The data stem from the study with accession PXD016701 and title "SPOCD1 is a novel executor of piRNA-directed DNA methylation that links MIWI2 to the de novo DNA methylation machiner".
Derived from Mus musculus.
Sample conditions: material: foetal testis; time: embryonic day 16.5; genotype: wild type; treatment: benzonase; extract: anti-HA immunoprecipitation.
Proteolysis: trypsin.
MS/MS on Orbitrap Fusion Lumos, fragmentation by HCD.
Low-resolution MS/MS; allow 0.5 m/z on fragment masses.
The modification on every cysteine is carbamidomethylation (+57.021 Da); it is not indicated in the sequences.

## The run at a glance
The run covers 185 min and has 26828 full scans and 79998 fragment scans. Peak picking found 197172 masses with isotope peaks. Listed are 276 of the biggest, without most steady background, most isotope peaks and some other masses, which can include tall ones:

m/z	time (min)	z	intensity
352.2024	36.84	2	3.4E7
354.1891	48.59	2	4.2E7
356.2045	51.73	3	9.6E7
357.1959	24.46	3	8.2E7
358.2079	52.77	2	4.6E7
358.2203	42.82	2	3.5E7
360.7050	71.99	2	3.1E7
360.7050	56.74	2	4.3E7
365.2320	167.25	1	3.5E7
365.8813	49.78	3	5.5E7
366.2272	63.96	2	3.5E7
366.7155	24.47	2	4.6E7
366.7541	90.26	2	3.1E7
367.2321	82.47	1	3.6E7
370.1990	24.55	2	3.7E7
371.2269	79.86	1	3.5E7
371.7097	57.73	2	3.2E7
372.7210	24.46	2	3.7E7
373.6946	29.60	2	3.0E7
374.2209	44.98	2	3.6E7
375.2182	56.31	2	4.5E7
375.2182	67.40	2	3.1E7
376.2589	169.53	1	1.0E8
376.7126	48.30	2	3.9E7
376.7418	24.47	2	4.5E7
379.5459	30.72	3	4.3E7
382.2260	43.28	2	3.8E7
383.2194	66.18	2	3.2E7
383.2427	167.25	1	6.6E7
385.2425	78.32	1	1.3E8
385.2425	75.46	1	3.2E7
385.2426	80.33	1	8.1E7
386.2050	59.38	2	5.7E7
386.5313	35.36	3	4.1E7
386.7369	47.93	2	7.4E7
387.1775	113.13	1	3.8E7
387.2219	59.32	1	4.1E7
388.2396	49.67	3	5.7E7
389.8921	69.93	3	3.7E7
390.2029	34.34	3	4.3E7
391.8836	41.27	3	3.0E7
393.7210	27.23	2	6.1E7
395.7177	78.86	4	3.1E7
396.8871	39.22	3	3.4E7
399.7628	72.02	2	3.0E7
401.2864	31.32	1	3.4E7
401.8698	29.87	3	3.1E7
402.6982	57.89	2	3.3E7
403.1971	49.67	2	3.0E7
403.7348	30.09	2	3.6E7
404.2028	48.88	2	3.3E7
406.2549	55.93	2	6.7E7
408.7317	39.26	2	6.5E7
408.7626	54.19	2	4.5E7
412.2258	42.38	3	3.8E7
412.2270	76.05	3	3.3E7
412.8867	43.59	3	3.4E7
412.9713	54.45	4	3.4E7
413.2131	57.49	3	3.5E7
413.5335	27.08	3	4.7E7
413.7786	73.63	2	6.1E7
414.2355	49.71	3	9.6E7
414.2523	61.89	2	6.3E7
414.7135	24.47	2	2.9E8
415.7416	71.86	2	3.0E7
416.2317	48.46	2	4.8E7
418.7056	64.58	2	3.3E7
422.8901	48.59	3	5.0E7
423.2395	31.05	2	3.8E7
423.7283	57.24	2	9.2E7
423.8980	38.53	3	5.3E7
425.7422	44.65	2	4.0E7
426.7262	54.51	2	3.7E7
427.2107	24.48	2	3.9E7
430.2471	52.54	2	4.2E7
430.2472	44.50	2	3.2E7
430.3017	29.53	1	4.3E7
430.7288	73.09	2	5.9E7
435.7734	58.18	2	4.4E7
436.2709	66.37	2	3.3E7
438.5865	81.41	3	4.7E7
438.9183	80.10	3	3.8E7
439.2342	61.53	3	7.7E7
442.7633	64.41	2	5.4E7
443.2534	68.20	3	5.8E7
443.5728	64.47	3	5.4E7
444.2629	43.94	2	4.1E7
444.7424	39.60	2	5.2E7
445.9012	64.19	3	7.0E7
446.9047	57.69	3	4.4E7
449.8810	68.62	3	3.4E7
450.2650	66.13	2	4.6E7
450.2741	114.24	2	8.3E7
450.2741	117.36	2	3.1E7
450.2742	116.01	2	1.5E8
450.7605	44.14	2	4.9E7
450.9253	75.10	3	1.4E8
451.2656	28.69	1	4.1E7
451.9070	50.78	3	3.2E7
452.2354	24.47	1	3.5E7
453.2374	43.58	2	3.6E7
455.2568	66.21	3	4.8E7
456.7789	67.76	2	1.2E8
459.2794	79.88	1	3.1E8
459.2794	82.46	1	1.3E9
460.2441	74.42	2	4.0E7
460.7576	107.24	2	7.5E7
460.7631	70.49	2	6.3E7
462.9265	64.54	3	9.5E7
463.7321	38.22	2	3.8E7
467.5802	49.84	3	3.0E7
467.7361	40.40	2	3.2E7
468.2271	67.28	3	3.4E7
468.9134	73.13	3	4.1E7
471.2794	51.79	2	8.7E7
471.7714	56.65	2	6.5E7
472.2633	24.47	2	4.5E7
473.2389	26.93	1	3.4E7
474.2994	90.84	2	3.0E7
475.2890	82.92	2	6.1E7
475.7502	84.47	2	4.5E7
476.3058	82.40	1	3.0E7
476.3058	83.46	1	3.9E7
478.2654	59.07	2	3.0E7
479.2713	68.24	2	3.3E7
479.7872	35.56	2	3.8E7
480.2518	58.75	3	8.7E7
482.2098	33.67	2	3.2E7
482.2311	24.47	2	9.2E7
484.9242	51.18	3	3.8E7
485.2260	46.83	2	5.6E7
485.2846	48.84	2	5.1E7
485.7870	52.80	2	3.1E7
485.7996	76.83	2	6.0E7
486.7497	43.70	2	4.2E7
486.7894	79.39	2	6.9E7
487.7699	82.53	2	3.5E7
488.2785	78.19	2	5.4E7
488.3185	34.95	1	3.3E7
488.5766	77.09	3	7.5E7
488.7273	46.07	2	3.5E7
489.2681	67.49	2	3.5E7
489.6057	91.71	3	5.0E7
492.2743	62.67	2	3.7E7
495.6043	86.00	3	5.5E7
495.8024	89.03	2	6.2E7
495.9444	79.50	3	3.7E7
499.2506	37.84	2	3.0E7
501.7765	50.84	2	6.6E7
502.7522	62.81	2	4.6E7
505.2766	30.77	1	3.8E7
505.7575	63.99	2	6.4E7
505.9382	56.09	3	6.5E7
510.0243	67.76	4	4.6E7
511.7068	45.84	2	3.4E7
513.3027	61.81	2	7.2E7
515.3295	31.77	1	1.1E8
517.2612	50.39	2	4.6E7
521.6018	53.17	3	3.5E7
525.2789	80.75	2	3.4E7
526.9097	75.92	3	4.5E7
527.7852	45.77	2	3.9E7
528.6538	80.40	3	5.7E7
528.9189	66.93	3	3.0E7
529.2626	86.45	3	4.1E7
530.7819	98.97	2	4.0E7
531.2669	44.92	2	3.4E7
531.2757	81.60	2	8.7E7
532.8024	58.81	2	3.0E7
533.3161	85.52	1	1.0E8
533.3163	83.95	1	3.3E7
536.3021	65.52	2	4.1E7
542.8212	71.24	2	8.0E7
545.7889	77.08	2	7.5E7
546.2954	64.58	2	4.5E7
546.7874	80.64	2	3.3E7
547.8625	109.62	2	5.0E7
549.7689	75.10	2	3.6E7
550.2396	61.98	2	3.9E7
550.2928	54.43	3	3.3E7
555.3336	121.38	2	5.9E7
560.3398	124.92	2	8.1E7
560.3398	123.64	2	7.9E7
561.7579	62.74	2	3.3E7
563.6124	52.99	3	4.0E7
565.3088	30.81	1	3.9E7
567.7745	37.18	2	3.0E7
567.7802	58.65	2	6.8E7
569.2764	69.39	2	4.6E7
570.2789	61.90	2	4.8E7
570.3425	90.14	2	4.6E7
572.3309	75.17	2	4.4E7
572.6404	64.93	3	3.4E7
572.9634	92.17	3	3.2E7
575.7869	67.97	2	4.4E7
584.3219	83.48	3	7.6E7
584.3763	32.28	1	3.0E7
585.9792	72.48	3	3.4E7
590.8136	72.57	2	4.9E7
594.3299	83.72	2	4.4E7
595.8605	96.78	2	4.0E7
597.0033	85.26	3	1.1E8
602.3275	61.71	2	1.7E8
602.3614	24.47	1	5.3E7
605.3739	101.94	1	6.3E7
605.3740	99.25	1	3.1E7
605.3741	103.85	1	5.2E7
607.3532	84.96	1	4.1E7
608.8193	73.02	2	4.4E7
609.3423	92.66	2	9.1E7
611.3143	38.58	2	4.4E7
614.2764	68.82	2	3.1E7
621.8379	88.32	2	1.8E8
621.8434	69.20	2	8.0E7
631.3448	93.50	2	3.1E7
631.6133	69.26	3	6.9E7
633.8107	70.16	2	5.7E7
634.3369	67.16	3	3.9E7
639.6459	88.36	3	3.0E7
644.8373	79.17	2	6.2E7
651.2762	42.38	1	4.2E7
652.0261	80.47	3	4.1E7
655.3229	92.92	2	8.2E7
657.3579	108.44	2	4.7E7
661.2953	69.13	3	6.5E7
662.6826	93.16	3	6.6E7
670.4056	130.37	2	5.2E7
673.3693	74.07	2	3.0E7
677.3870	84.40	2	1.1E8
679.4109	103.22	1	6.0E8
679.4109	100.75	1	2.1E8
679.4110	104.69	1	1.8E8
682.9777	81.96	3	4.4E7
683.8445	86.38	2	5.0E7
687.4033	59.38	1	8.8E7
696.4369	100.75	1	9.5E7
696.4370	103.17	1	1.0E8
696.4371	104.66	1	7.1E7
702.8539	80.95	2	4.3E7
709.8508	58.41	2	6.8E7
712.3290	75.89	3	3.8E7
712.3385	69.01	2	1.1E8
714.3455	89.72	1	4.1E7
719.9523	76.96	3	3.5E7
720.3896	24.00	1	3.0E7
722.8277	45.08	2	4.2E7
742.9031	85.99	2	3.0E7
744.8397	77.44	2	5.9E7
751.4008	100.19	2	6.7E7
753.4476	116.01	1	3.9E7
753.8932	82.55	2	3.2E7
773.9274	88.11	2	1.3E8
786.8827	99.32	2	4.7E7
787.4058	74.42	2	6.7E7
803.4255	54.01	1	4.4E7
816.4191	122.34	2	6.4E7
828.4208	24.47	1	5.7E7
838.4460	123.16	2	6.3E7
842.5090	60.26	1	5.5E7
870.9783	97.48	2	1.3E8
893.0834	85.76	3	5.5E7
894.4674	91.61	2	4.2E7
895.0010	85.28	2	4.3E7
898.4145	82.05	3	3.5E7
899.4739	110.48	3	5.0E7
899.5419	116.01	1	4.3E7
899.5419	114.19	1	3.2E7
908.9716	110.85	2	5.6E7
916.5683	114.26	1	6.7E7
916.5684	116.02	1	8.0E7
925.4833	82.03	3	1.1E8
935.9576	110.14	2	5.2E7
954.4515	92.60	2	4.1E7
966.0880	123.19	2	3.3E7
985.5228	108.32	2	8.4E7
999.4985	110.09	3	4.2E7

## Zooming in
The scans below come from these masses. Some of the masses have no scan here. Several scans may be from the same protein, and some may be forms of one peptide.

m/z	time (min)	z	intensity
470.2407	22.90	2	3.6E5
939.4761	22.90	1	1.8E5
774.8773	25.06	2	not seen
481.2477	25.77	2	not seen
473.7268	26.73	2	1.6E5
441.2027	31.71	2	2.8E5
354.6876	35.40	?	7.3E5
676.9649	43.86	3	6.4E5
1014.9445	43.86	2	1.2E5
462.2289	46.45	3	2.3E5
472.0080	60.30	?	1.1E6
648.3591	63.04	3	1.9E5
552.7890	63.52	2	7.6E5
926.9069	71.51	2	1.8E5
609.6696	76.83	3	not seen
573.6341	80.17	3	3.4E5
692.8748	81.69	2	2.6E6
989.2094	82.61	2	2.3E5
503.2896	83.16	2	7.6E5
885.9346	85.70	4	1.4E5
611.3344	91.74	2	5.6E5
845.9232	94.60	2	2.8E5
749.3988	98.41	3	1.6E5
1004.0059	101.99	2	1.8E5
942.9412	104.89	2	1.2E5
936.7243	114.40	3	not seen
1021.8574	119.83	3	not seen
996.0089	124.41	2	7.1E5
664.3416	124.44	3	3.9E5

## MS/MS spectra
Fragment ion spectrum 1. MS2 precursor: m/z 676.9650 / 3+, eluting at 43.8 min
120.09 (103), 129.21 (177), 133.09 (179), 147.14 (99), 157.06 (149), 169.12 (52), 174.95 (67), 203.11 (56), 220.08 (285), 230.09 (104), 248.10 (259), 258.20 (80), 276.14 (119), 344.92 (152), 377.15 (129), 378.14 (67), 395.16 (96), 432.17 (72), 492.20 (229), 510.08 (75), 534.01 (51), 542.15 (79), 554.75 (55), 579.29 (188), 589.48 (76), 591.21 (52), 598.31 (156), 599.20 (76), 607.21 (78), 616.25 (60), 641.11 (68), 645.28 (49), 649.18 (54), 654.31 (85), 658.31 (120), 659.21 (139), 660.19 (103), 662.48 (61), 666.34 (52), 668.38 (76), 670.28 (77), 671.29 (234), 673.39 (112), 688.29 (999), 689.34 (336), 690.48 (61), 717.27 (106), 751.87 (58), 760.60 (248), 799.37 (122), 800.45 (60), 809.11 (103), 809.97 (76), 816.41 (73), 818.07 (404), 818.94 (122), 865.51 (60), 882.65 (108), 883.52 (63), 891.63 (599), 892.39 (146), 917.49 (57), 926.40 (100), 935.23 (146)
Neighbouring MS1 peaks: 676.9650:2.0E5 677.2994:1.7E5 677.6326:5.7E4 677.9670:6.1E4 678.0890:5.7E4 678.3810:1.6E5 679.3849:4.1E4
Matched peaks: y1 +K at 147.14, y2 +E at 276.14, y3++ +E at 203.11, y4 +S at 492.20, y5 +V at 591.21, y6 +P at 688.29, y6++ at 344.92, y7 +Q at 816.41, y8 +T at 917.49, y12++ at 673.39, y13++ +S at 717.27, y15++ +DS at 818.07, y16++ +F at 891.63, y17++ +S at 935.23, b2 +CS at 248.10, b3 +F at 395.16, b4 +D at 510.08, b11++ at 607.21, y2-H2O at 258.20, y6-H2O at 670.28, y7-NH3 at 799.37, b2-H2O at 230.09, b3-H2O at 377.15, b11-H2O++ at 598.31, a1 at 133.09, a2 at 220.08, y14++ or b14-H2O++ at 760.60, immonium F at 120.09, y6 iso1 at 689.34, y7-NH3 iso1 at 800.45
Match: CSFDSSKEGNTQPVSEEK
Chance of being right: 99%
Competing matches: none close
Protein: ATPase family gene 2 protein homolog A (Afg2a, Q3UMC0)

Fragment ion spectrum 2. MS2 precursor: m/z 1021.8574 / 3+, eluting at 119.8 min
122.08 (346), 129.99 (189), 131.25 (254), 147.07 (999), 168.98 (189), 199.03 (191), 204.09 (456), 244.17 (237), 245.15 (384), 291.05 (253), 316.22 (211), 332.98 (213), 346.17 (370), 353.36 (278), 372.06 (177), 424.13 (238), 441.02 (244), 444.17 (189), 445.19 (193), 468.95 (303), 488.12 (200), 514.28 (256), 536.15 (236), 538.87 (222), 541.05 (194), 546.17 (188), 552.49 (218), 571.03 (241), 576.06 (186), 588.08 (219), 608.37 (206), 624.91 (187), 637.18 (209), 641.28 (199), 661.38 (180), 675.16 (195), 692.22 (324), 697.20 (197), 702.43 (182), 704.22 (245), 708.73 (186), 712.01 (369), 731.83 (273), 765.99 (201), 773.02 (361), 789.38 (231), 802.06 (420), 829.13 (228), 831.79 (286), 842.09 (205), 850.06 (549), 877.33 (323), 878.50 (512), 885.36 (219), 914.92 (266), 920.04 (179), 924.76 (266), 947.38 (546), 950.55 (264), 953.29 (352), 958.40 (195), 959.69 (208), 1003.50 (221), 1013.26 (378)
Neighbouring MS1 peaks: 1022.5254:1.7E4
Matched peaks: y1 +K at 147.07, y2 +G at 204.09, y5 +KVD at 546.17, y10++ at 576.06, y18++ at 953.29, y20+++ +SP at 697.20, b4 at 332.98, b9 at 877.33, y1-NH3 at 129.99, y6 or y12++ at 675.16
Match: SGTSTPFAQPSPAAPGM[Oxidation]LVVTNFLEKVDGK isolated at M+1
Chance of being right: 25%
Competing matches: none close
Protein: ATPase family gene 2 protein homolog A (Afg2a, Q3UMC0), if the peptide is right

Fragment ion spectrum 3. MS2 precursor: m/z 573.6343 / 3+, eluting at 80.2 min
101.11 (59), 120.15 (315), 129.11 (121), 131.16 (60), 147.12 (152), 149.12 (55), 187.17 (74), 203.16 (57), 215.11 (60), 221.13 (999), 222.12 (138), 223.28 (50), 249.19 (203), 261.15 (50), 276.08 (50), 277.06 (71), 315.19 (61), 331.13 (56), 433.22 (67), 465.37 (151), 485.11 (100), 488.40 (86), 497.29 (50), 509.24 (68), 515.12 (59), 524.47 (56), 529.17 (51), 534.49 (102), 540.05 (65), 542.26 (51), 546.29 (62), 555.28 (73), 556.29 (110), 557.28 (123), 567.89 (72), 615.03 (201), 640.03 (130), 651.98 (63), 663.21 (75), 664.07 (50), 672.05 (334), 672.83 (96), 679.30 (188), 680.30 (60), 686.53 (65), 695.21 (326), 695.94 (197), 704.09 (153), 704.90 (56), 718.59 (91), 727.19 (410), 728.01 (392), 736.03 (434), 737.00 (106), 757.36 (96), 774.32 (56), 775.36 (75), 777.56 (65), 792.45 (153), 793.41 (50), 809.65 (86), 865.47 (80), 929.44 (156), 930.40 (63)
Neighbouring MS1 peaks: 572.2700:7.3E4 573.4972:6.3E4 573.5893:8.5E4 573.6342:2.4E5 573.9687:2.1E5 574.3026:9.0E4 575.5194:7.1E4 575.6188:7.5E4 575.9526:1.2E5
Matched peaks: y1 +K at 147.12, y4 +NTM[Oxidation] at 509.24, y6 +GL at 679.30, y7 +L at 792.45, y8 +H at 929.44, y8++ at 465.37, y11++ +SLV at 615.03, y12++ +N at 672.05, y13++ +Q at 736.03, y14++ +F at 809.65, b2 +TF at 249.19, y1-H2O at 129.11, y7-NH3 at 775.36, a2 at 221.13, immonium F at 120.15, y6 iso1 at 680.30, y7 iso1 at 793.41, y8 iso1 at 930.40
Match: TFQNSLVHLGLNTM[Oxidation]K
Chance of being right: 99%
Competing matches: none close
Protein: ATPase family gene 2 protein homolog A (Afg2a, Q3UMC0)

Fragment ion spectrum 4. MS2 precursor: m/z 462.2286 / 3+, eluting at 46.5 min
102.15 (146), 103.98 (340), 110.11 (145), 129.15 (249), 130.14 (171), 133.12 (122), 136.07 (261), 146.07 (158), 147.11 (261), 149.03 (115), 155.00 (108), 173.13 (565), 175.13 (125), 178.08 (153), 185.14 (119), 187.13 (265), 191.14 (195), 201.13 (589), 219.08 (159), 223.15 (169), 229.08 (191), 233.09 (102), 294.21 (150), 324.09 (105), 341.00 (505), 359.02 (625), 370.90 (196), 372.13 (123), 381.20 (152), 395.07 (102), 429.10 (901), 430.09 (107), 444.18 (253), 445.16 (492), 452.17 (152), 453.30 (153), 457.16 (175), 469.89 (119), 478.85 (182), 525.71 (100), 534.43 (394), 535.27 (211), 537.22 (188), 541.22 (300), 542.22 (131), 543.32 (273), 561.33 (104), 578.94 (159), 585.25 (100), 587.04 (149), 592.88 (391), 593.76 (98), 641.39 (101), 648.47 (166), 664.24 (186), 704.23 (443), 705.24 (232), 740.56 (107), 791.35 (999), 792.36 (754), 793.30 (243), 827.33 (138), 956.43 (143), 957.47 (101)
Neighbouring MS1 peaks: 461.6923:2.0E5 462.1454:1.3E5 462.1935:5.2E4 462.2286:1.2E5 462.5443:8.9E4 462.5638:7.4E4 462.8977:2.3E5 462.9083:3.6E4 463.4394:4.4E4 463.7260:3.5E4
Matched peaks: y1 +K at 147.11, y2 +F at 294.21, y3 +Y at 457.16, y4 +K at 585.25, y6 +NQ at 827.33, y7 +E at 956.43, y7++ at 478.85, y8++ +E at 543.32, y9++ +V at 592.88, b2 +AE at 201.13, b4 +VE at 429.10, y1-H2O at 129.15, a2 at 173.13, immonium Y at 136.07, b4 iso1 at 430.09, y7 iso1 at 957.47
Match: AEVEENQKYFK
Chance of being right: 99%
Competing matches: none close
Protein: UDP-glucose:glycoprotein glucosyltransferase 1 (Uggt1, Q6P5E4)

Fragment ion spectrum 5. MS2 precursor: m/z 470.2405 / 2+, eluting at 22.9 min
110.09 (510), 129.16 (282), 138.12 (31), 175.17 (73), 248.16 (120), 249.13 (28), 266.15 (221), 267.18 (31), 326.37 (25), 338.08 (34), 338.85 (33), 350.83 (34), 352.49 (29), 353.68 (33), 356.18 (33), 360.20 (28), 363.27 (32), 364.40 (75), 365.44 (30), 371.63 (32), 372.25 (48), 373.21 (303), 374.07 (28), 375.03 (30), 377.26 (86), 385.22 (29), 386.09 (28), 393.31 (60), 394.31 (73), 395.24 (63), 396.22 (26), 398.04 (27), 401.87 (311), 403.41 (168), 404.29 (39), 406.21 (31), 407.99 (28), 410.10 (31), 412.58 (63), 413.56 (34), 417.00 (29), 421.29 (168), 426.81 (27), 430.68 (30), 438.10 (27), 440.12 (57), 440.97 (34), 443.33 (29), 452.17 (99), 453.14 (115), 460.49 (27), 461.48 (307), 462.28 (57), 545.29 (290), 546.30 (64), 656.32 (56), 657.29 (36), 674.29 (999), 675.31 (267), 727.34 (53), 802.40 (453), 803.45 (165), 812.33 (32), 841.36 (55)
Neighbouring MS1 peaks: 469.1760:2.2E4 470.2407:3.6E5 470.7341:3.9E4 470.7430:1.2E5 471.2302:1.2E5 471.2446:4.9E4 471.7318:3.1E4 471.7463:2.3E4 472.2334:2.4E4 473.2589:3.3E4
Matched peaks: y1 +R at 175.17, y5 at 545.29, y6 +E at 674.29, y7 +K at 802.40, y7++ at 401.87, b2 +HK at 266.15, b3 +E at 395.24, b4 +G at 452.17, y6-H2O at 656.32, b2-H2O at 248.16, b3-H2O at 377.26, precursor-H2O++ at 461.48, y5 iso1 at 546.30, y6 iso1 at 675.31, y7 iso1 at 803.45
Match: HKEGANQR
Chance of being right: 99%
Competing matches: none close
Protein: Probable ATP-dependent RNA helicase DDX20 (Ddx20, Q9JJY4)

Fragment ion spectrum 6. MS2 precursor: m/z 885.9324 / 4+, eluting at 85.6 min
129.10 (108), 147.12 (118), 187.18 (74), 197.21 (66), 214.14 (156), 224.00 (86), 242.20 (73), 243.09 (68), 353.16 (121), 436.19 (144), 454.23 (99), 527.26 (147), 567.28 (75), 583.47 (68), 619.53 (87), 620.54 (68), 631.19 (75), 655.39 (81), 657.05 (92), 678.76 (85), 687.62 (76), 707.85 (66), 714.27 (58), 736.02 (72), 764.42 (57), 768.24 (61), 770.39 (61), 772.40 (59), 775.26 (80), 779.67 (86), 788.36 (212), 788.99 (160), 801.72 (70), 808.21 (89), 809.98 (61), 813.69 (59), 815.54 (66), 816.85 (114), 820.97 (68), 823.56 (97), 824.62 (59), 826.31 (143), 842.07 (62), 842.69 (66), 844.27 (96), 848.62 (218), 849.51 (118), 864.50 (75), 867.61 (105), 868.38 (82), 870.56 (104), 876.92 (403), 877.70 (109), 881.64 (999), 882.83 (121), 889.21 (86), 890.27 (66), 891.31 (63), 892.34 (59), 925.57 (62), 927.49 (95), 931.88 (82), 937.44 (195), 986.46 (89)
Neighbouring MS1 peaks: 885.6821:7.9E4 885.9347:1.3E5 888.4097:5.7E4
Matched peaks: y4 at 527.26, y5 +K at 655.39, y7 +SQ at 870.56, y8 +G at 927.49, y12++ at 707.85, y13++ +E at 772.40, y24+++ at 937.44, y25+++ +F at 986.46, b2 +QL at 242.20, b14++ at 823.56, b3-NH3 at 353.16, b4-NH3 at 454.23, b5-NH3 at 567.28, a2 at 214.14, precursor-H2O++++ at 881.64
Match: QLQTLFQEEKELGTLHTEETQEGSQKHEEL isolated at M+1
Chance of being right: 85%
Competing matches: none close
Protein: UDP-glucose:glycoprotein glucosyltransferase 1 (Uggt1, Q6P5E4)

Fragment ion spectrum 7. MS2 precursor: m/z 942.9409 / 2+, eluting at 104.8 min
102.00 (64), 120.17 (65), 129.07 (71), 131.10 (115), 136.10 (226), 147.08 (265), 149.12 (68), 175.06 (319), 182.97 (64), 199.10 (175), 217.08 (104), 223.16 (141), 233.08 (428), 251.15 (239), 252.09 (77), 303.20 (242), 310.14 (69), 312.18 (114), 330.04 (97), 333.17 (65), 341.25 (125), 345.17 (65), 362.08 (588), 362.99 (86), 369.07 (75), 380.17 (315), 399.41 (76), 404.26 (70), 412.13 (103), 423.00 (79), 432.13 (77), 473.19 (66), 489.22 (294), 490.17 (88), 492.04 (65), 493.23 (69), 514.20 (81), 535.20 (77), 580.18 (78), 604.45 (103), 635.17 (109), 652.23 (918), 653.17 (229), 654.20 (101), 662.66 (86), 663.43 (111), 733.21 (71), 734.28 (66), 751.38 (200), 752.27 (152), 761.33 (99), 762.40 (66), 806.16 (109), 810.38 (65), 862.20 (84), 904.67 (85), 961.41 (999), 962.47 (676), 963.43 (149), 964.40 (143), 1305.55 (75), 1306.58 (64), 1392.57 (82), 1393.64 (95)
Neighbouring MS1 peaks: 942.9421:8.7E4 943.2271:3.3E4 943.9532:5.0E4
Matched peaks: y1 +R at 175.06, y2 +Q at 303.20, y3 +W at 489.22, y4 +Y at 652.23, y5 +V at 751.38, y7 +PL at 961.41, y11 at 1305.55, y12 +S at 1392.57, b2 +YS at 251.15, b3 +E at 380.17, b4 +L at 493.23, b5 +S at 580.18, b2-H2O at 233.08, b3-H2O at 362.08, a2 at 223.16, b3-H2O iso1 at 362.99, y3 iso1 at 490.17, y4 iso1 at 653.17, y7 iso1 at 962.47, y11 iso1 at 1306.58
Match: YSELSGGDDPLVYWQR
Chance of being right: 99%
Competing matches: none close
Protein: Zinc finger BED domain-containing protein 6 (Zbed6, D2EAC2)

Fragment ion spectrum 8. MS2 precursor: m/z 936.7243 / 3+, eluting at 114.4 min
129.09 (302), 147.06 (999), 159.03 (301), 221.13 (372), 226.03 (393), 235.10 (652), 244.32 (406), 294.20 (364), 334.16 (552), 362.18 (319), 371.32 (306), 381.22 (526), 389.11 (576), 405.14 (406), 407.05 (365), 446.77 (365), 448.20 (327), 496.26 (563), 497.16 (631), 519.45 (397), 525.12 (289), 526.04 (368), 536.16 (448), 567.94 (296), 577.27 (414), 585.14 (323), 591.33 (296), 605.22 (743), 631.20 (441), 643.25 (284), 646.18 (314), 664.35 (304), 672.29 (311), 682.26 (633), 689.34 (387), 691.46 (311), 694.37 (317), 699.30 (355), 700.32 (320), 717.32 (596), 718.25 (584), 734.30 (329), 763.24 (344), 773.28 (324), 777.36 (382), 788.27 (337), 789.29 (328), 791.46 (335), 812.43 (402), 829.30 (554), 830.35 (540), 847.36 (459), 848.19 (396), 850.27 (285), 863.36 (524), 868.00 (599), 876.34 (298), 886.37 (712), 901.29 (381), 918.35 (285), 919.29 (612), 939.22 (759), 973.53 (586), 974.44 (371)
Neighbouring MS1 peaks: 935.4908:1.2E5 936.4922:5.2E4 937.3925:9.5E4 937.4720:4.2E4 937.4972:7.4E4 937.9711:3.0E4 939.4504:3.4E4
Matched peaks: y1 +K at 147.06, y2 +F at 294.20, y3 +S at 381.22, y4 +D at 496.26, y5 +W at 682.26, y6 +F at 829.30, y7 +G at 886.37, y8 +S at 973.53, b3 +ADM[Oxidation] at 334.16, b4 +A at 405.14, b7 +NED at 763.24, b8 +L at 876.34, b17++ at 918.35, y1-H2O at 129.09, y8 iso1 at 974.44
Match: ADM[Oxidation]ANEDLLSDGTNENESGFWDSFK
Chance of being right: 99%
Competing matches: none close
Protein: UDP-glucose:glycoprotein glucosyltransferase 1 (Uggt1, Q6P5E4)

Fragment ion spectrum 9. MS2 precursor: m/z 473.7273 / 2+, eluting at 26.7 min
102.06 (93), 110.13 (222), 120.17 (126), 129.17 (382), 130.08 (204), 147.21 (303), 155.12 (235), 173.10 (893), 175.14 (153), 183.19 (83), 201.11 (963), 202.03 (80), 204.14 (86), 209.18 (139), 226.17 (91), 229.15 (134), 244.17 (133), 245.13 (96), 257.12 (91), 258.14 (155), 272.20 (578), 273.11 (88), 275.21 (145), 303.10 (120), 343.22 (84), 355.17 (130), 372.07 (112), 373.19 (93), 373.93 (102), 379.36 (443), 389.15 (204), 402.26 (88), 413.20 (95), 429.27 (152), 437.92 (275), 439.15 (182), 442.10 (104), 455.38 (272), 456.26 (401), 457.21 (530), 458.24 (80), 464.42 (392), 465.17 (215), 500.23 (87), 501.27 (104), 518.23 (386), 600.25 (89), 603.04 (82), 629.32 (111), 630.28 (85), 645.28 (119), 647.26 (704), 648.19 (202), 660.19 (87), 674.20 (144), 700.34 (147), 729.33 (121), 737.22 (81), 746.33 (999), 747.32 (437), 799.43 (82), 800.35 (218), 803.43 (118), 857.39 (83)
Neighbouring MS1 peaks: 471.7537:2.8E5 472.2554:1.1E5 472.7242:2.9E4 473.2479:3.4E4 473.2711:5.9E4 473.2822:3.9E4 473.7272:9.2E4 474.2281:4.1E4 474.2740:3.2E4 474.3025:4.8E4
Compared with scan 4, the neutral mass is about 438.22 Da lighter. The peaks in common include that scan's b2, b4 and y1. Moved by the same mass: that scan's y6 to 389.15 (y3 here), y7 to 518.23 (y4 here).
Matched peaks: y1 +K at 147.21, y2 +Q at 275.21, y3 +N at 389.15, y4 +E at 518.23, y5 +E at 647.26, y6 +V at 746.33, b2 +AE at 201.11, b4 +VE at 429.27, b7 +ENQ at 800.35, y1-H2O at 129.17, y2-H2O at 257.12, y2-NH3 at 258.14, y4-H2O at 500.23, y6-NH3 at 729.33, y7-H2O at 857.39, a2 at 173.10, a3 at 272.20, precursor-H2O++ at 464.42, y5 iso1 at 648.19, y6 iso1 at 747.32
Match: AEVEENQK
Chance of being right: 99%
Competing matches: none close
Protein: UDP-glucose:glycoprotein glucosyltransferase 1 (Uggt1, Q6P5E4)

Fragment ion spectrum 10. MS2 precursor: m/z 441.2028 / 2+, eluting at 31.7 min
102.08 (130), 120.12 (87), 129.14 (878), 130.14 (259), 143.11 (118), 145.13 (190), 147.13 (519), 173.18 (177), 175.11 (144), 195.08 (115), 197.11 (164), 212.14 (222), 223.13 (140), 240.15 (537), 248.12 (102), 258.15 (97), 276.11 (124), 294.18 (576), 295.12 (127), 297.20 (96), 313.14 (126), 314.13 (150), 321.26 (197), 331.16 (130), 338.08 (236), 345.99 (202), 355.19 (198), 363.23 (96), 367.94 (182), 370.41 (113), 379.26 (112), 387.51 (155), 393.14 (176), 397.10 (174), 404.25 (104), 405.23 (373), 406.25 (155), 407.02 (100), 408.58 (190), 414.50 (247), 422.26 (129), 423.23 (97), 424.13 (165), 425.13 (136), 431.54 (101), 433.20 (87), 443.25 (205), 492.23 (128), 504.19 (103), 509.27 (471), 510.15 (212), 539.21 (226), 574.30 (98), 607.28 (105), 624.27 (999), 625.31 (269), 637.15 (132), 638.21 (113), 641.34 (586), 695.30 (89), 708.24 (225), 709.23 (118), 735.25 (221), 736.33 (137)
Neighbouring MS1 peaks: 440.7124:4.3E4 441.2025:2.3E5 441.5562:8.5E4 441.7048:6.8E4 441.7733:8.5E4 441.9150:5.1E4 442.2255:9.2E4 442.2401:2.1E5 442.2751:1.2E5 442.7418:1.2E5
Matched peaks: y1 +K at 147.13, y2 +F at 294.18, y3 +Q at 422.26, y4 +S at 509.27, y5 +D at 624.27, b2 +EQ at 258.15, b6 at 735.25, y1-H2O at 129.14, y3-H2O at 404.25, y3-NH3 at 405.23, y4-NH3 at 492.23, y5-NH3 at 607.28, b2-H2O at 240.15, b3-H2O at 355.19, a1 at 102.08, immonium F at 120.12, y4 iso1 at 510.15, y5 iso1 at 625.31, b6 iso1 at 736.33
Match: EQDSQFK
Chance of being right: 99%
Competing matches: none close
Protein: ATPase family gene 2 protein homolog A (Afg2a, Q3UMC0)

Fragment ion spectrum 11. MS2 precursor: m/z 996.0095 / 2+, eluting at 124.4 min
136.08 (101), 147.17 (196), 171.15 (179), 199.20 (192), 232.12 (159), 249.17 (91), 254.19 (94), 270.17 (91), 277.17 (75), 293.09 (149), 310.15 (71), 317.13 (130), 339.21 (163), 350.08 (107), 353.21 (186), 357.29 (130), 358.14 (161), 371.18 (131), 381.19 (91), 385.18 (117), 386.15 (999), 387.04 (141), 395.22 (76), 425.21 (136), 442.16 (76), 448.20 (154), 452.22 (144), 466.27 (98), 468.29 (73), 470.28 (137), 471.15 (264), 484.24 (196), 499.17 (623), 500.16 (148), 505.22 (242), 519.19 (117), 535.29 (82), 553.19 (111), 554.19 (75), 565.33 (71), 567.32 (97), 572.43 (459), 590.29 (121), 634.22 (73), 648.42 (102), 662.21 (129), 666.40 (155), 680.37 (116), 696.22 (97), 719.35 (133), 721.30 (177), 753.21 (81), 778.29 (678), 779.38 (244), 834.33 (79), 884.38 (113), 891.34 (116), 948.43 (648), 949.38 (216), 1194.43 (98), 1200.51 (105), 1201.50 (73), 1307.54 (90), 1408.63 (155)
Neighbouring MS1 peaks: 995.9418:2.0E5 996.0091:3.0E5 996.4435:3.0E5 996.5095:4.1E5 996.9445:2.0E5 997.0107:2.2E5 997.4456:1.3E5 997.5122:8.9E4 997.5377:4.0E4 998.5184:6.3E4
Matched peaks: y2 +GR at 232.12, y4 +SE at 448.20, y5 +G at 505.22, y6 +E at 634.22, y7 +S at 721.30, y8 +G at 778.29, y9 +I at 891.34, y10 +G at 948.43, y12 +MD at 1194.43, y13 +L at 1307.54, y14 +T at 1408.63, b2 +VV at 199.20, b3 +A at 270.17, b4 +S at 357.29, b5 +L at 470.28, b4-H2O at 339.21, b5-H2O at 452.22, b6-H2O at 565.33, b7-H2O at 666.40, a2 at 171.15, a5 at 442.16, y8 iso1 at 779.38, y10 iso1 at 949.38
Match: VVASLLTLMDGIGSEGSEGR
Chance of being right: 99%
Competing matches: none close
Protein: ATPase family gene 2 protein homolog A (Afg2a, Q3UMC0)

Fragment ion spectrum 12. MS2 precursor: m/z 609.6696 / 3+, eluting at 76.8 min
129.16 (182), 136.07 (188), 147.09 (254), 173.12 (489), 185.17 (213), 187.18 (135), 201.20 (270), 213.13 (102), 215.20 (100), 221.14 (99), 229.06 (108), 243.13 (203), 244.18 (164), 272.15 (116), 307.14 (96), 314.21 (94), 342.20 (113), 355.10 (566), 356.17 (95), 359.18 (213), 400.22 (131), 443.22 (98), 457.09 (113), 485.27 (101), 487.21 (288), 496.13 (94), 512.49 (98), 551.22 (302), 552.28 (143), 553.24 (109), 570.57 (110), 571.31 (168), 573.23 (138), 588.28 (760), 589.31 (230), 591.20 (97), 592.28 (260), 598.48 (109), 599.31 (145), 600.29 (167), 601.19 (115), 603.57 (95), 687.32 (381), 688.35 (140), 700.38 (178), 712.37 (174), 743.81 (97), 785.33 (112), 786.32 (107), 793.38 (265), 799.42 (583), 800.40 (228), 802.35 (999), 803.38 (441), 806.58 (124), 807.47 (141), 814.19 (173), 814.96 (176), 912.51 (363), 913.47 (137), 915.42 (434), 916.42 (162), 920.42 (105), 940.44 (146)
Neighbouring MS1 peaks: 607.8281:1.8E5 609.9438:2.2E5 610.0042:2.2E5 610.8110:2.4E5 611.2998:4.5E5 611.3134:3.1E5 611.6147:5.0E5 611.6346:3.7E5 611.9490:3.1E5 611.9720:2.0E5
Matched peaks: y2 +PR at 272.15, y3 +S at 359.18, y4 +Q at 487.21, y5 +T at 588.28, y6 +V at 687.32, y7 +D at 802.35, y8 +L at 915.42, y15++ at 814.19, b2 +TV at 201.20, b4 +NK at 443.22, b6 +AG at 571.31, b7 +E at 700.38, b8 +V at 799.42, b8++ at 400.22, b9 +L at 912.51, y3-NH3 at 342.20, y7-NH3 at 785.33, a2 at 173.12, y5 iso1 at 589.31, y6 iso1 at 688.35, b8 iso1 at 800.40, y7 iso1 at 803.38, b9 iso1 at 913.47, y8 iso1 at 916.42
Match: TVNKAGEVLLDVTQSPR
Chance of being right: 99%
Competing matches: none close
Protein: ATPase family gene 2 protein homolog A (Afg2a, Q3UMC0)

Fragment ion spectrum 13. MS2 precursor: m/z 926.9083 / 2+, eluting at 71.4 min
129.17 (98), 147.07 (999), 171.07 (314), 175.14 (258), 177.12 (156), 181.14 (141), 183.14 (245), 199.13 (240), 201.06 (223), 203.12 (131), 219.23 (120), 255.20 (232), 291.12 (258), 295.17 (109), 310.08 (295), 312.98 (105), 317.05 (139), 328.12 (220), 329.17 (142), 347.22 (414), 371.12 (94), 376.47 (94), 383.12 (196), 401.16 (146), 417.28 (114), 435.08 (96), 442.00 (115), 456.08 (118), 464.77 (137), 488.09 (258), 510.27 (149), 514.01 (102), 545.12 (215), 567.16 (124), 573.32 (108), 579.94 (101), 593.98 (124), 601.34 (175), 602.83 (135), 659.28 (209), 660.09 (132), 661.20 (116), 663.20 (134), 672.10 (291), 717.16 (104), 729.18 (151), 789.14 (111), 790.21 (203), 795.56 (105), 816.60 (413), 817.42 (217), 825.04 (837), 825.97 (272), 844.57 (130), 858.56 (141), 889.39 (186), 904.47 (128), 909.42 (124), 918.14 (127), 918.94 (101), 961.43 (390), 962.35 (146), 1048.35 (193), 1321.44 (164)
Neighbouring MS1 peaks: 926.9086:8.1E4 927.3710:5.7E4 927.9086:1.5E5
Matched peaks: y1 +R at 175.14, y3 +NQ at 417.28, y4 +Q at 545.12, y5 +N at 659.28, y6 +M at 790.21, y7 +N at 904.47, y8 +G at 961.43, y9 +S at 1048.35, y11 +CI at 1321.44, y14++ +PTE at 825.04, a2 at 177.12, precursor-H2O++ at 918.14, y8 iso1 at 962.35
Match: GFPTECISGNMNQNQR
Chance of being right: 99%
Competing matches: none close
Protein: Probable ATP-dependent RNA helicase DDX20 (Ddx20, Q9JJY4)

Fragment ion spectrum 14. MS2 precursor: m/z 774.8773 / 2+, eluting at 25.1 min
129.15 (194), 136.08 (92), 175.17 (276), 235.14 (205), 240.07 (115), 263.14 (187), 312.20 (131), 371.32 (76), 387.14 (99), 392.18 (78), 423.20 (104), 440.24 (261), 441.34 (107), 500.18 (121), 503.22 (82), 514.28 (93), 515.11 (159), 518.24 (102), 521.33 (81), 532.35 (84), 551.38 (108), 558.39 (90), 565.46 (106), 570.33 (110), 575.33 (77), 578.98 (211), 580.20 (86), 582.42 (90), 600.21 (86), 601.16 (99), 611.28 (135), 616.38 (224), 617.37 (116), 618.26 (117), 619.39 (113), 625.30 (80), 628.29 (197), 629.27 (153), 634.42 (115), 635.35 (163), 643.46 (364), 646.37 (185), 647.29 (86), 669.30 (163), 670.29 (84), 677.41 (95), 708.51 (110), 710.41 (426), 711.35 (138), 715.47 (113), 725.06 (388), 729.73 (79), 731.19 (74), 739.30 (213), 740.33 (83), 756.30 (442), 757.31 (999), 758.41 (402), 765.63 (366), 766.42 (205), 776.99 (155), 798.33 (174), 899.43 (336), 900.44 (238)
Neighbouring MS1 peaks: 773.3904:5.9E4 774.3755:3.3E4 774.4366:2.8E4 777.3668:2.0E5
Matched peaks: y1 +R at 175.17, y2 +H at 312.20, y3 +K at 440.24, y5 +ND at 669.30, y6 +E at 798.33, y7 +T at 899.43, y8++ +K at 514.28, y9++ +E at 578.98, y10++ +E at 643.46, y11++ +Y at 725.06, b2 +VY at 263.14, b3 +E at 392.18, b4 +E at 521.33, y3-NH3 at 423.20, b4-H2O at 503.22, a2 at 235.14, precursor-H2O++ at 765.63, immonium Y at 136.08, y3 iso1 at 441.34, y5 iso1 at 670.29, y7 iso1 at 900.44
Match: VYEEKTENDKHR isolated at M+1
Chance of being right: 99%
Competing matches: none close
Protein: Mitochondrial transcription rescue factor 1 (Mtres1, Q9CQF4)

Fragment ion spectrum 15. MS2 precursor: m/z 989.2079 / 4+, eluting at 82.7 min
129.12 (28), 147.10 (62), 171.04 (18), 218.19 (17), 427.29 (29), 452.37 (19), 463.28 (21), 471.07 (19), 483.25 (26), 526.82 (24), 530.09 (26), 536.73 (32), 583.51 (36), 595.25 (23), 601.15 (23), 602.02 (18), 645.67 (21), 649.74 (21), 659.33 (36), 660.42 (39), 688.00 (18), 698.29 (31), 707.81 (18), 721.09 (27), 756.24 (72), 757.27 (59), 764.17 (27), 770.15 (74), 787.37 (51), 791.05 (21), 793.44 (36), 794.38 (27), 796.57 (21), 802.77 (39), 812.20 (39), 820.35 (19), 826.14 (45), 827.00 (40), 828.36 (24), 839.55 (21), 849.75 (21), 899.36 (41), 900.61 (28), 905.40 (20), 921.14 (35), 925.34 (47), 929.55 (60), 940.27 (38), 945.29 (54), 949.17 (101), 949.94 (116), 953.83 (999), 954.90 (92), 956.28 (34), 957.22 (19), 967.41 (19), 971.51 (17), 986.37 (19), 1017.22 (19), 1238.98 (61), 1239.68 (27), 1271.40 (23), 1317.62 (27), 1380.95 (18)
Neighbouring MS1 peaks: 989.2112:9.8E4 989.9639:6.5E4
Matched peaks: y1 +K at 147.10, y4 +HQA at 483.25, y6 +SQ at 698.29, y7 +N at 812.20, y8 +S at 899.36, y9 +S at 986.37, y12 +EDS at 1317.62, y12++ at 659.33, y15++ +TSV at 802.77, y1-H2O at 129.12
Match: AAPPQESGCPAQLEEQVKN[Deamidated]SVQTSVEDSSSNSQHQAK
Chance of being right: 25%
Competing matches: AAPPQ[Deamidated]ESGCPAQLEEQVKNSVQTSVEDSSSNSQHQAK (25%); AAPPQESGCPAQLEEQVKNSVQTSVEDSSSNSQHQAK isolated at M+1 (10%); AAPPQESGCPAQLEEQVKNSVQ[Deamidated]TSVEDSSSNSQHQAK (5%)
Protein: Probable ATP-dependent RNA helicase DDX20 (Ddx20, Q9JJY4), if the peptide is right

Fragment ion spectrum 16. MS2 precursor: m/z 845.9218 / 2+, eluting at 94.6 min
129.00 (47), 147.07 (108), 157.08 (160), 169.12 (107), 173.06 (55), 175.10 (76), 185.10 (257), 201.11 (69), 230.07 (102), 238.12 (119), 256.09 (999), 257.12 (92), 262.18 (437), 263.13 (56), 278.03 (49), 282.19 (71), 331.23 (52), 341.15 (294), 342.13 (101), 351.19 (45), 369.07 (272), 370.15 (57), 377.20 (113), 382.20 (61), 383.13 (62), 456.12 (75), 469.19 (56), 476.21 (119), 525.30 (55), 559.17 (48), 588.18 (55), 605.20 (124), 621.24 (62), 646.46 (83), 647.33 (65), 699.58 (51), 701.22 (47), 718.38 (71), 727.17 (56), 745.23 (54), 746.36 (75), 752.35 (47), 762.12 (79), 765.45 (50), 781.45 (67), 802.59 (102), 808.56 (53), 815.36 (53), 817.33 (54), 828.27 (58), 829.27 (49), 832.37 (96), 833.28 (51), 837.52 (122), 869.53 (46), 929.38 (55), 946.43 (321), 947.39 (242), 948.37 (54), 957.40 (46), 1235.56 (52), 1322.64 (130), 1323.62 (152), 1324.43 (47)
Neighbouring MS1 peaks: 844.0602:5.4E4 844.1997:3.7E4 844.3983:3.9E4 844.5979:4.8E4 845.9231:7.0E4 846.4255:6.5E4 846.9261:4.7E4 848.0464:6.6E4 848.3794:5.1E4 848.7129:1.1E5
Matched peaks: y1 +R at 175.10, y2 +S at 262.18, y3 +D at 377.20, y4 +V at 476.21, y5 +E at 605.20, y6 +L at 718.38, y7 +N at 832.37, y8 +N at 946.43, y10 +W[Trp->Kynurenin]V at 1235.56, y11 +S at 1322.64, y14++ +PAI at 802.59, b2 +SP at 185.10, b3 +A at 256.09, b4 +I at 369.07, b5 +S at 456.12, b6 +W[Trp->Kynurenin] at 646.46, y5-NH3 at 588.18, y6-NH3 at 701.22, y7-NH3 at 815.36, y8-NH3 at 929.38, b3-H2O at 238.12, b4-H2O at 351.19, a4 at 341.15, a2 or y1-H2O at 157.08, b4 iso1 at 370.15, y7 iso1 at 833.28, y8 iso1 at 947.39
Match: SPAISW[Trp->Kynurenin]VNNLEVDSR
Chance of being right: 90%
Competing matches: none close
Protein: UDP-glucose:glycoprotein glucosyltransferase 1 (Uggt1, Q6P5E4)

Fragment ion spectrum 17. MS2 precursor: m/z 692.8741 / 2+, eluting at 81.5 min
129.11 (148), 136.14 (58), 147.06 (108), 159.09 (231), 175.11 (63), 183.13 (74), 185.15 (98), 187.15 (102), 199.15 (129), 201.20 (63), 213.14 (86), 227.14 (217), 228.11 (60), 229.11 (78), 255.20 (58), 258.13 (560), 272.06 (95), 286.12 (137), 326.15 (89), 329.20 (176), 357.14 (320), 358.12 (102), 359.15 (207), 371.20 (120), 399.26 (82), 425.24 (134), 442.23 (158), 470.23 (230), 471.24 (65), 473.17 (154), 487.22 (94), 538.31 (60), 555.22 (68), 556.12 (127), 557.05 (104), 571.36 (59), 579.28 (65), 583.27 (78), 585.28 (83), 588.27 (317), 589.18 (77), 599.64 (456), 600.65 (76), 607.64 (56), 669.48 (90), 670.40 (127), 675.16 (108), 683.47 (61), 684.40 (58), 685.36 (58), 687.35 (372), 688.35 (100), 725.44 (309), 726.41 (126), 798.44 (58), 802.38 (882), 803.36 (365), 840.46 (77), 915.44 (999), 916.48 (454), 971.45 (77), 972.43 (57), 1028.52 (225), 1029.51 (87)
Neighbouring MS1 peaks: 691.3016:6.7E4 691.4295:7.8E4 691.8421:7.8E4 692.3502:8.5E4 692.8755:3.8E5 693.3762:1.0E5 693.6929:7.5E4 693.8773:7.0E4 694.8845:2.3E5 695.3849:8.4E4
Against scan 12, this peptide measures about 442.25 Da lighter. Shared peaks include scan 12's y2, y3, y4, y5, y6, y7 and y8. Moved by the same mass: scan 12's b6 to 129.11 (b2 here), b7 to 258.13 (b3 here), b8 to 357.14 (b4 here), b9 to 470.23 (b5 here).
Matched peaks: y1 +R at 175.11, y2 +P at 272.06, y3 +S at 359.15, y4 +Q at 487.22, y5 +T at 588.27, y6 +V at 687.35, y7 +D at 802.38, y8 +L at 915.44, y9 +L at 1028.52, b2 +AG at 129.11, b3 +E at 258.13, b4 +V at 357.14, b5 +L at 470.23, b6 +L at 583.27, y2-NH3 at 255.20, y5-NH3 at 571.36, a4 at 329.20, a5 at 442.23, a7 or y6-NH3 at 670.40, b4 iso1 at 358.12, b5 iso1 at 471.24, y5 iso1 at 589.18, y6 iso1 at 688.35, y7 iso1 at 803.36, y8 iso1 at 916.48, y9 iso1 at 1029.51
Match: AGEVLLDVTQSPR
Chance of being right: 99%
Competing matches: none close
Protein: ATPase family gene 2 protein homolog A (Afg2a, Q3UMC0)

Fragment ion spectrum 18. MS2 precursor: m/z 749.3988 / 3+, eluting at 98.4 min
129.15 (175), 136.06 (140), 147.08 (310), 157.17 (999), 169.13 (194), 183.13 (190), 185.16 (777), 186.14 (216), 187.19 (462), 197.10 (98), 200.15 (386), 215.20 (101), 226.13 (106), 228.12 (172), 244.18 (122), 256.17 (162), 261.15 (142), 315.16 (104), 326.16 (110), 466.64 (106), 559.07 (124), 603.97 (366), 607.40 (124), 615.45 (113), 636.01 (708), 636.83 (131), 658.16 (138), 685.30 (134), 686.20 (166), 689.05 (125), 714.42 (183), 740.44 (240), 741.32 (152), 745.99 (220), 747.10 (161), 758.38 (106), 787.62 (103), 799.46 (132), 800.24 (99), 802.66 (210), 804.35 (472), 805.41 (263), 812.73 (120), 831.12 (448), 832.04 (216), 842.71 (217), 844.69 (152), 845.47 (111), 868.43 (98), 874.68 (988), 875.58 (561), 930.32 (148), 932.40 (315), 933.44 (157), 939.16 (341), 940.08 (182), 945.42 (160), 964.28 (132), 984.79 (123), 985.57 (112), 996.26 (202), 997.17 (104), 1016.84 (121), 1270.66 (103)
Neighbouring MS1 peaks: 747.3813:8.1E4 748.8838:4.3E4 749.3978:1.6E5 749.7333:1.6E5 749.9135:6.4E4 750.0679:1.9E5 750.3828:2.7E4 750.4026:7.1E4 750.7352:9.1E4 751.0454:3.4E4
Matched peaks: y1 +K at 147.08, y2 +N at 261.15, y7 at 804.35, y8 +K at 932.40, y10++ +AI at 559.07, y11++ +L at 615.45, y12++ +F at 689.05, y13++ +N at 745.99, y14++ +L at 802.66, y15++ +G at 831.12, y16++ +S at 874.68, y17++ +E at 939.16, y18++ +N at 996.26, b2 +AL at 185.16, b3 +A at 256.17, b13++ at 658.16, a2 at 157.17, a3 at 228.12, y7 iso1 at 805.41, y8 iso1 at 933.44
Match: ALANESGLNFLAIKGPELM[Oxidation]NK
Chance of being right: 99%
Competing matches: none close
Protein: ATPase family gene 2 protein homolog A (Afg2a, Q3UMC0)

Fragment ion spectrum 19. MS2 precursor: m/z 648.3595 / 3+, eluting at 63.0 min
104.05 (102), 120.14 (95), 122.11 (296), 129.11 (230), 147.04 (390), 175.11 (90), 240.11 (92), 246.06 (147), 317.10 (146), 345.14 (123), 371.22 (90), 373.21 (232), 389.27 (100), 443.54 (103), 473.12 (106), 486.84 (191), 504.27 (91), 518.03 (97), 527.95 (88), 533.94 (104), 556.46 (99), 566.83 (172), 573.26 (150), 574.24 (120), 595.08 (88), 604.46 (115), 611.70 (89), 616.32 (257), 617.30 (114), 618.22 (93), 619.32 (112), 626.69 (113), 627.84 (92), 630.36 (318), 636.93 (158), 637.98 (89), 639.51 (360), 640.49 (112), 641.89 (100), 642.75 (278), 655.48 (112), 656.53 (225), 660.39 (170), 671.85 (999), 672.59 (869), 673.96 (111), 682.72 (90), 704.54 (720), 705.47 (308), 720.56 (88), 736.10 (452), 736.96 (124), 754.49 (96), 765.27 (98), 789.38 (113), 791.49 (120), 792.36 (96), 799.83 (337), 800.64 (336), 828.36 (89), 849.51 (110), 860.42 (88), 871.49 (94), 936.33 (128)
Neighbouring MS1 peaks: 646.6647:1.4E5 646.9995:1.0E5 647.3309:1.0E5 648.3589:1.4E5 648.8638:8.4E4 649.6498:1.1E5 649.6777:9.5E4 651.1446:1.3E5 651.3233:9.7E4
Matched peaks: y1 +R at 175.11, y2 +A at 246.06, y4 +VK at 473.12, y8++ at 504.27, b7 at 789.38, b8 +F at 936.33, b12++ at 736.10, b14++ +VK at 849.51, y5-NH3 at 619.32, immonium F at 120.14
Match: NFPLVAFFTNRYVKAR
Chance of being right: 65%
Competing matches: none close
Protein: Histone-lysine N-methyltransferase SETDB2 (Setdb2, Q8C267), if the peptide is right

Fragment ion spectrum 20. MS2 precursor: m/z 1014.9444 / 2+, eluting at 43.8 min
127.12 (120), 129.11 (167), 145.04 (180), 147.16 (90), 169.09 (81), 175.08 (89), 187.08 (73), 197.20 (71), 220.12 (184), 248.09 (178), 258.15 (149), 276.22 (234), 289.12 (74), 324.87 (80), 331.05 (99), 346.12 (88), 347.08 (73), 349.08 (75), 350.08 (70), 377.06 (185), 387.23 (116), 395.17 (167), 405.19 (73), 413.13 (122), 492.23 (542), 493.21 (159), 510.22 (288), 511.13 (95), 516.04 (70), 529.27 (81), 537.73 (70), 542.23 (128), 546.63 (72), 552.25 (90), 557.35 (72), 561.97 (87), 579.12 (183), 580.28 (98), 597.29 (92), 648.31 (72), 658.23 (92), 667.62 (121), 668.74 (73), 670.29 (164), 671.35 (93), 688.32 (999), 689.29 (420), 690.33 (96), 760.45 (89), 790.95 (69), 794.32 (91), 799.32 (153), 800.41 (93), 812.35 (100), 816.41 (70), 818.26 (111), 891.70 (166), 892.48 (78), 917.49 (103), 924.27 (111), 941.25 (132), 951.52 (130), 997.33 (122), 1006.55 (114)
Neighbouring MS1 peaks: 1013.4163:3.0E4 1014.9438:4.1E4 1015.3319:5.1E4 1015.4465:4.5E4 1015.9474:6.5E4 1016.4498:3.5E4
Same neutral mass as scan 1, at another charge and at about the same time. Shared peaks include scan 1's b4, y1, y2, y4, y6, y7, y8 and y16++.
Matched peaks: y1 +K at 147.16, y2 +E at 276.22, y3 +E at 405.19, y4 +S at 492.23, y6 +PV at 688.32, y7 +Q at 816.41, y8 +T at 917.49, y16++ at 891.70, b2 +CS at 248.09, b3 +F at 395.17, b4 +D at 510.22, b5 +S at 597.29, b7 +SK at 812.35, b8 +E at 941.25, y1-H2O at 129.11, y2-H2O at 258.15, y3-H2O at 387.23, b3-H2O at 377.06, b5-H2O at 579.12, b7-H2O at 794.32, b8-NH3 at 924.27, a2 at 220.12, y14++ or b14-H2O++ at 760.45, y4 iso1 at 493.21, b4 iso1 at 511.13, y6 iso1 at 689.29
Match: CSFDSSKEGNTQPVSEEK
Chance of being right: 99%
Competing matches: none close
Protein: ATPase family gene 2 protein homolog A (Afg2a, Q3UMC0)

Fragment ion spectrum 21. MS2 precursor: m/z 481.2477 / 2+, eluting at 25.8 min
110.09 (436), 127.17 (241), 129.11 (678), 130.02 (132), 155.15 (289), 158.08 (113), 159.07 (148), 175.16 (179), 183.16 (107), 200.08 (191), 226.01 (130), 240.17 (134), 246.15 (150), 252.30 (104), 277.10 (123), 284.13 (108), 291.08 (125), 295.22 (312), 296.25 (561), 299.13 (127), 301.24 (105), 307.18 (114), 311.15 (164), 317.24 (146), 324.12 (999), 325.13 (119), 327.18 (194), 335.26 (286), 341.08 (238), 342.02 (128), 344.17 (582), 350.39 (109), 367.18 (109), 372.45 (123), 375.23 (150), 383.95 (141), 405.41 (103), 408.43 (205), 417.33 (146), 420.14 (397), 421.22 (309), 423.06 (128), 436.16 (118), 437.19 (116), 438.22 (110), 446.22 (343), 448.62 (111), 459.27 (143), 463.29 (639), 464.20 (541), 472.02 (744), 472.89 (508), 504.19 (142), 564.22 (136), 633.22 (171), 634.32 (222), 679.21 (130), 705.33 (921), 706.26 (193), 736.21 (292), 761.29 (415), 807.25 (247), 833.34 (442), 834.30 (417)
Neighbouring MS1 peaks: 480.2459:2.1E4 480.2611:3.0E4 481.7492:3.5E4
Matched peaks: y1 +R at 175.16, y2 +A at 246.15, y3 +E at 375.23, y4++ +Q at 252.30, y5 +M at 634.32, y6 +A at 705.33, y7 +Q at 833.34, y7++ at 417.33, b4 at 459.27, y1-NH3 at 158.08, b2-NH3 at 240.17, b3-NH3 at 311.15, precursor-H2O++ at 472.02, y6 iso1 at 706.26
Match: KQAMQEAR
Chance of being right: 99%
Competing matches: none close
Protein: Single-pass membrane and coiled-coil domain-containing protein 4 (Smco4, Q9JIS3)

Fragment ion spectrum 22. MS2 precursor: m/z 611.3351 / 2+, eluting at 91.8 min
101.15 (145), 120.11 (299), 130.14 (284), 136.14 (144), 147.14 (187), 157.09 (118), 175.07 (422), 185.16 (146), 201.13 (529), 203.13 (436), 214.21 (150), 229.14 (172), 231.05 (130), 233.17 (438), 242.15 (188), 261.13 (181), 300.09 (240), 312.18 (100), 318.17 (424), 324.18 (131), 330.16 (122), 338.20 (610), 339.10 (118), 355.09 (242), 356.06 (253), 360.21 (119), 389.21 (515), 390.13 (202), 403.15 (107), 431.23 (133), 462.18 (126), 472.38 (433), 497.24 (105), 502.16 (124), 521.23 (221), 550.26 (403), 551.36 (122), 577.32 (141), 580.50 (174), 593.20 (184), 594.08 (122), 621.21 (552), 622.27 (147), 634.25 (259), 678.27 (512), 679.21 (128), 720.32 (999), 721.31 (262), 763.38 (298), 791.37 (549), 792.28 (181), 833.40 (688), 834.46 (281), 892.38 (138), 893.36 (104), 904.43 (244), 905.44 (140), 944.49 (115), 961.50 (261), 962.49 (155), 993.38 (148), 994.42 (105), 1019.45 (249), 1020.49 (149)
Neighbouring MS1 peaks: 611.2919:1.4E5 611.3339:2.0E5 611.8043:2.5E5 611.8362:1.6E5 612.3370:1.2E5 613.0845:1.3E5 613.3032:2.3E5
Matched peaks: y1 +R at 175.07, y2 +Y at 338.20, y4 +PD at 550.26, y5 +A at 621.21, y6 +V at 720.32, y7 +I at 833.40, y8 +Q at 961.50, b2 +FL at 261.13, b3 +Q at 389.21, b4 +I at 502.16, y1-H2O at 157.09, y8-NH3 at 944.49, a2 at 233.17, immonium Y at 136.14, y4 iso1 at 551.36, y5 iso1 at 622.27, y6 iso1 at 721.31, y7 iso1 at 834.46, y8 iso1 at 962.49
Match: FLQIVAPDYR
Chance of being right: 99%
Competing matches: none close
Protein: Zinc finger BED domain-containing protein 6 (Zbed6, D2EAC2)

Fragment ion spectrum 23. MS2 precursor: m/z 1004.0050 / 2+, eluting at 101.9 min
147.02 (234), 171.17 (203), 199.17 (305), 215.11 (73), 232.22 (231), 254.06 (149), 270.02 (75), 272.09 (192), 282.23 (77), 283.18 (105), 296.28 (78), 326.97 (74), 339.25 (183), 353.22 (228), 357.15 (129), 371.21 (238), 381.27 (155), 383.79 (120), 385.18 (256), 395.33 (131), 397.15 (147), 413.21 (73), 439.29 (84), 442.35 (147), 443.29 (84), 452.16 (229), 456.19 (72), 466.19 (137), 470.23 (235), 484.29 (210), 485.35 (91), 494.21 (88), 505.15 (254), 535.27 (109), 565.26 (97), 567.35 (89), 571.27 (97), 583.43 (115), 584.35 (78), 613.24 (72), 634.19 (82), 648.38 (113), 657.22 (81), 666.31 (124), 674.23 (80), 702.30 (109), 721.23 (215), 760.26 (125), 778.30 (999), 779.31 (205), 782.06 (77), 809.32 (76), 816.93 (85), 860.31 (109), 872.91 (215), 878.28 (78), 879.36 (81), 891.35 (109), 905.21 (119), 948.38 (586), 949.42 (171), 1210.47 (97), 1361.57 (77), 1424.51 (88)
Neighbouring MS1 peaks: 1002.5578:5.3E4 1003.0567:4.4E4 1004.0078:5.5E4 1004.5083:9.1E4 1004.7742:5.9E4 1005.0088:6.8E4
Relative to scan 11, the neutral mass is about 15.99 Da heavier. Shared peaks include that scan's b5, y2, y5, y6, y7, y8, y9 and y10. Shifted by that mass: scan 11's y12 to 1210.47, y14 to 1424.51.
Matched peaks: y2 +GR at 232.22, y5 +GSE at 505.15, y6 +E at 634.19, y7 +S at 721.23, y8 +G at 778.30, y9 +I at 891.35, y10 +G at 948.38, y12 +M[Oxidation]D at 1210.47, y14 +TL at 1424.51, b2 +VV at 199.17, b3 +A at 270.02, b4 +S at 357.15, b5 +L at 470.23, b6 +L at 583.43, y2-NH3 at 215.11, b4-H2O at 339.25, b5-H2O at 452.16, b6-H2O at 565.26, b7-H2O at 666.31, a2 at 171.17, y8-H2O or y15-H2O++ at 760.26, y8 iso1 at 779.31, y10 iso1 at 949.42
Match: VVASLLTLM[Oxidation]DGIGSEGSEGR
Chance of being right: 99%
Competing matches: none close
Protein: ATPase family gene 2 protein homolog A (Afg2a, Q3UMC0)

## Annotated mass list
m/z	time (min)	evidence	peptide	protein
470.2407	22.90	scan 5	HKEGANQR	Ddx20
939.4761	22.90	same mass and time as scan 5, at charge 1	HKEGANQR	Ddx20
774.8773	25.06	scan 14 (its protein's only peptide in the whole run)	VYEEKTENDKHR isolated at M+1	Mtres1 (rests on one peptide)
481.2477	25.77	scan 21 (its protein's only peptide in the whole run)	KQAMQEAR	Smco4 (rests on one peptide)
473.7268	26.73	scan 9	AEVEENQK	Uggt1
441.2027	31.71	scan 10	EQDSQFK	Afg2a
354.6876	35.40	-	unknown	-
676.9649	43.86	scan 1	CSFDSSKEGNTQPVSEEK	Afg2a
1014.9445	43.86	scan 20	CSFDSSKEGNTQPVSEEK	Afg2a
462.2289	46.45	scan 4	AEVEENQKYFK	Uggt1
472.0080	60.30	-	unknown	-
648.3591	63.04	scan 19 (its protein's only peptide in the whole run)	NFPLVAFFTNRYVKAR (uncertain)	Setdb2, if the peptide is right (rests on one peptide)
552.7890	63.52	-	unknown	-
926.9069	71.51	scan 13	GFPTECISGNMNQNQR	Ddx20
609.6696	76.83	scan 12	TVNKAGEVLLDVTQSPR	Afg2a
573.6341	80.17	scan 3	TFQNSLVHLGLNTM[Oxidation]K	Afg2a
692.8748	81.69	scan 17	AGEVLLDVTQSPR	Afg2a
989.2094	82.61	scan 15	AAPPQESGCPAQLEEQVKN[Deamidated]SVQTSVEDSSSNSQHQAK (only a guess)	Ddx20, if the peptide is right
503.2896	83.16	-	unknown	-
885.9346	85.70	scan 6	QLQTLFQEEKELGTLHTEETQEGSQKHEEL isolated at M+1	Uggt1
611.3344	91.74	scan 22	FLQIVAPDYR	Zbed6
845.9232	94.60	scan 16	SPAISW[Trp->Kynurenin]VNNLEVDSR	Uggt1
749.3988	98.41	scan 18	ALANESGLNFLAIKGPELM[Oxidation]NK	Afg2a
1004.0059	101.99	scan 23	VVASLLTLM[Oxidation]DGIGSEGSEGR	Afg2a
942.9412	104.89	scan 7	YSELSGGDDPLVYWQR	Zbed6
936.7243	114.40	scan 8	ADM[Oxidation]ANEDLLSDGTNENESGFWDSFK	Uggt1
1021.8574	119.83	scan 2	SGTSTPFAQPSPAAPGM[Oxidation]LVVTNFLEKVDGK isolated at M+1 (only a guess)	Afg2a, if the peptide is right
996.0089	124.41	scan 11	VVASLLTLMDGIGSEGSEGR	Afg2a
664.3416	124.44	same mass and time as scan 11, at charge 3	VVASLLTLMDGIGSEGSEGR	Afg2a

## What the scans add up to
- Scans 1, 3, 10, 11, 12, 17, 18, 20 and 23: 7 peptides of ATPase family gene 2 protein homolog A (Afg2a, Q3UMC0). These scans cover residues 61-75, 259-275, 290-307, 343-349, 473-492 and 680-700 of its 893 residues. Scan 2 may belong here too.
- Scans 4, 6, 8, 9 and 16: 5 peptides of UDP-glucose:glycoprotein glucosyltransferase 1 (Uggt1, Q6P5E4). These scans cover residues 371-381, 455-469, 1213-1237 and 1522-1551 of its 1551 residues.
- Scans 5 and 13: 2 peptides of Probable ATP-dependent RNA helicase DDX20 (Ddx20, Q9JJY4). These scans cover residues 334-349 and 724-731 of its 825 residues. Scan 15 may belong here too.
- Scans 7 and 22: 2 peptides of Zinc finger BED domain-containing protein 6 (Zbed6, D2EAC2). These scans cover residues 439-448 and 877-892 of its 980 residues.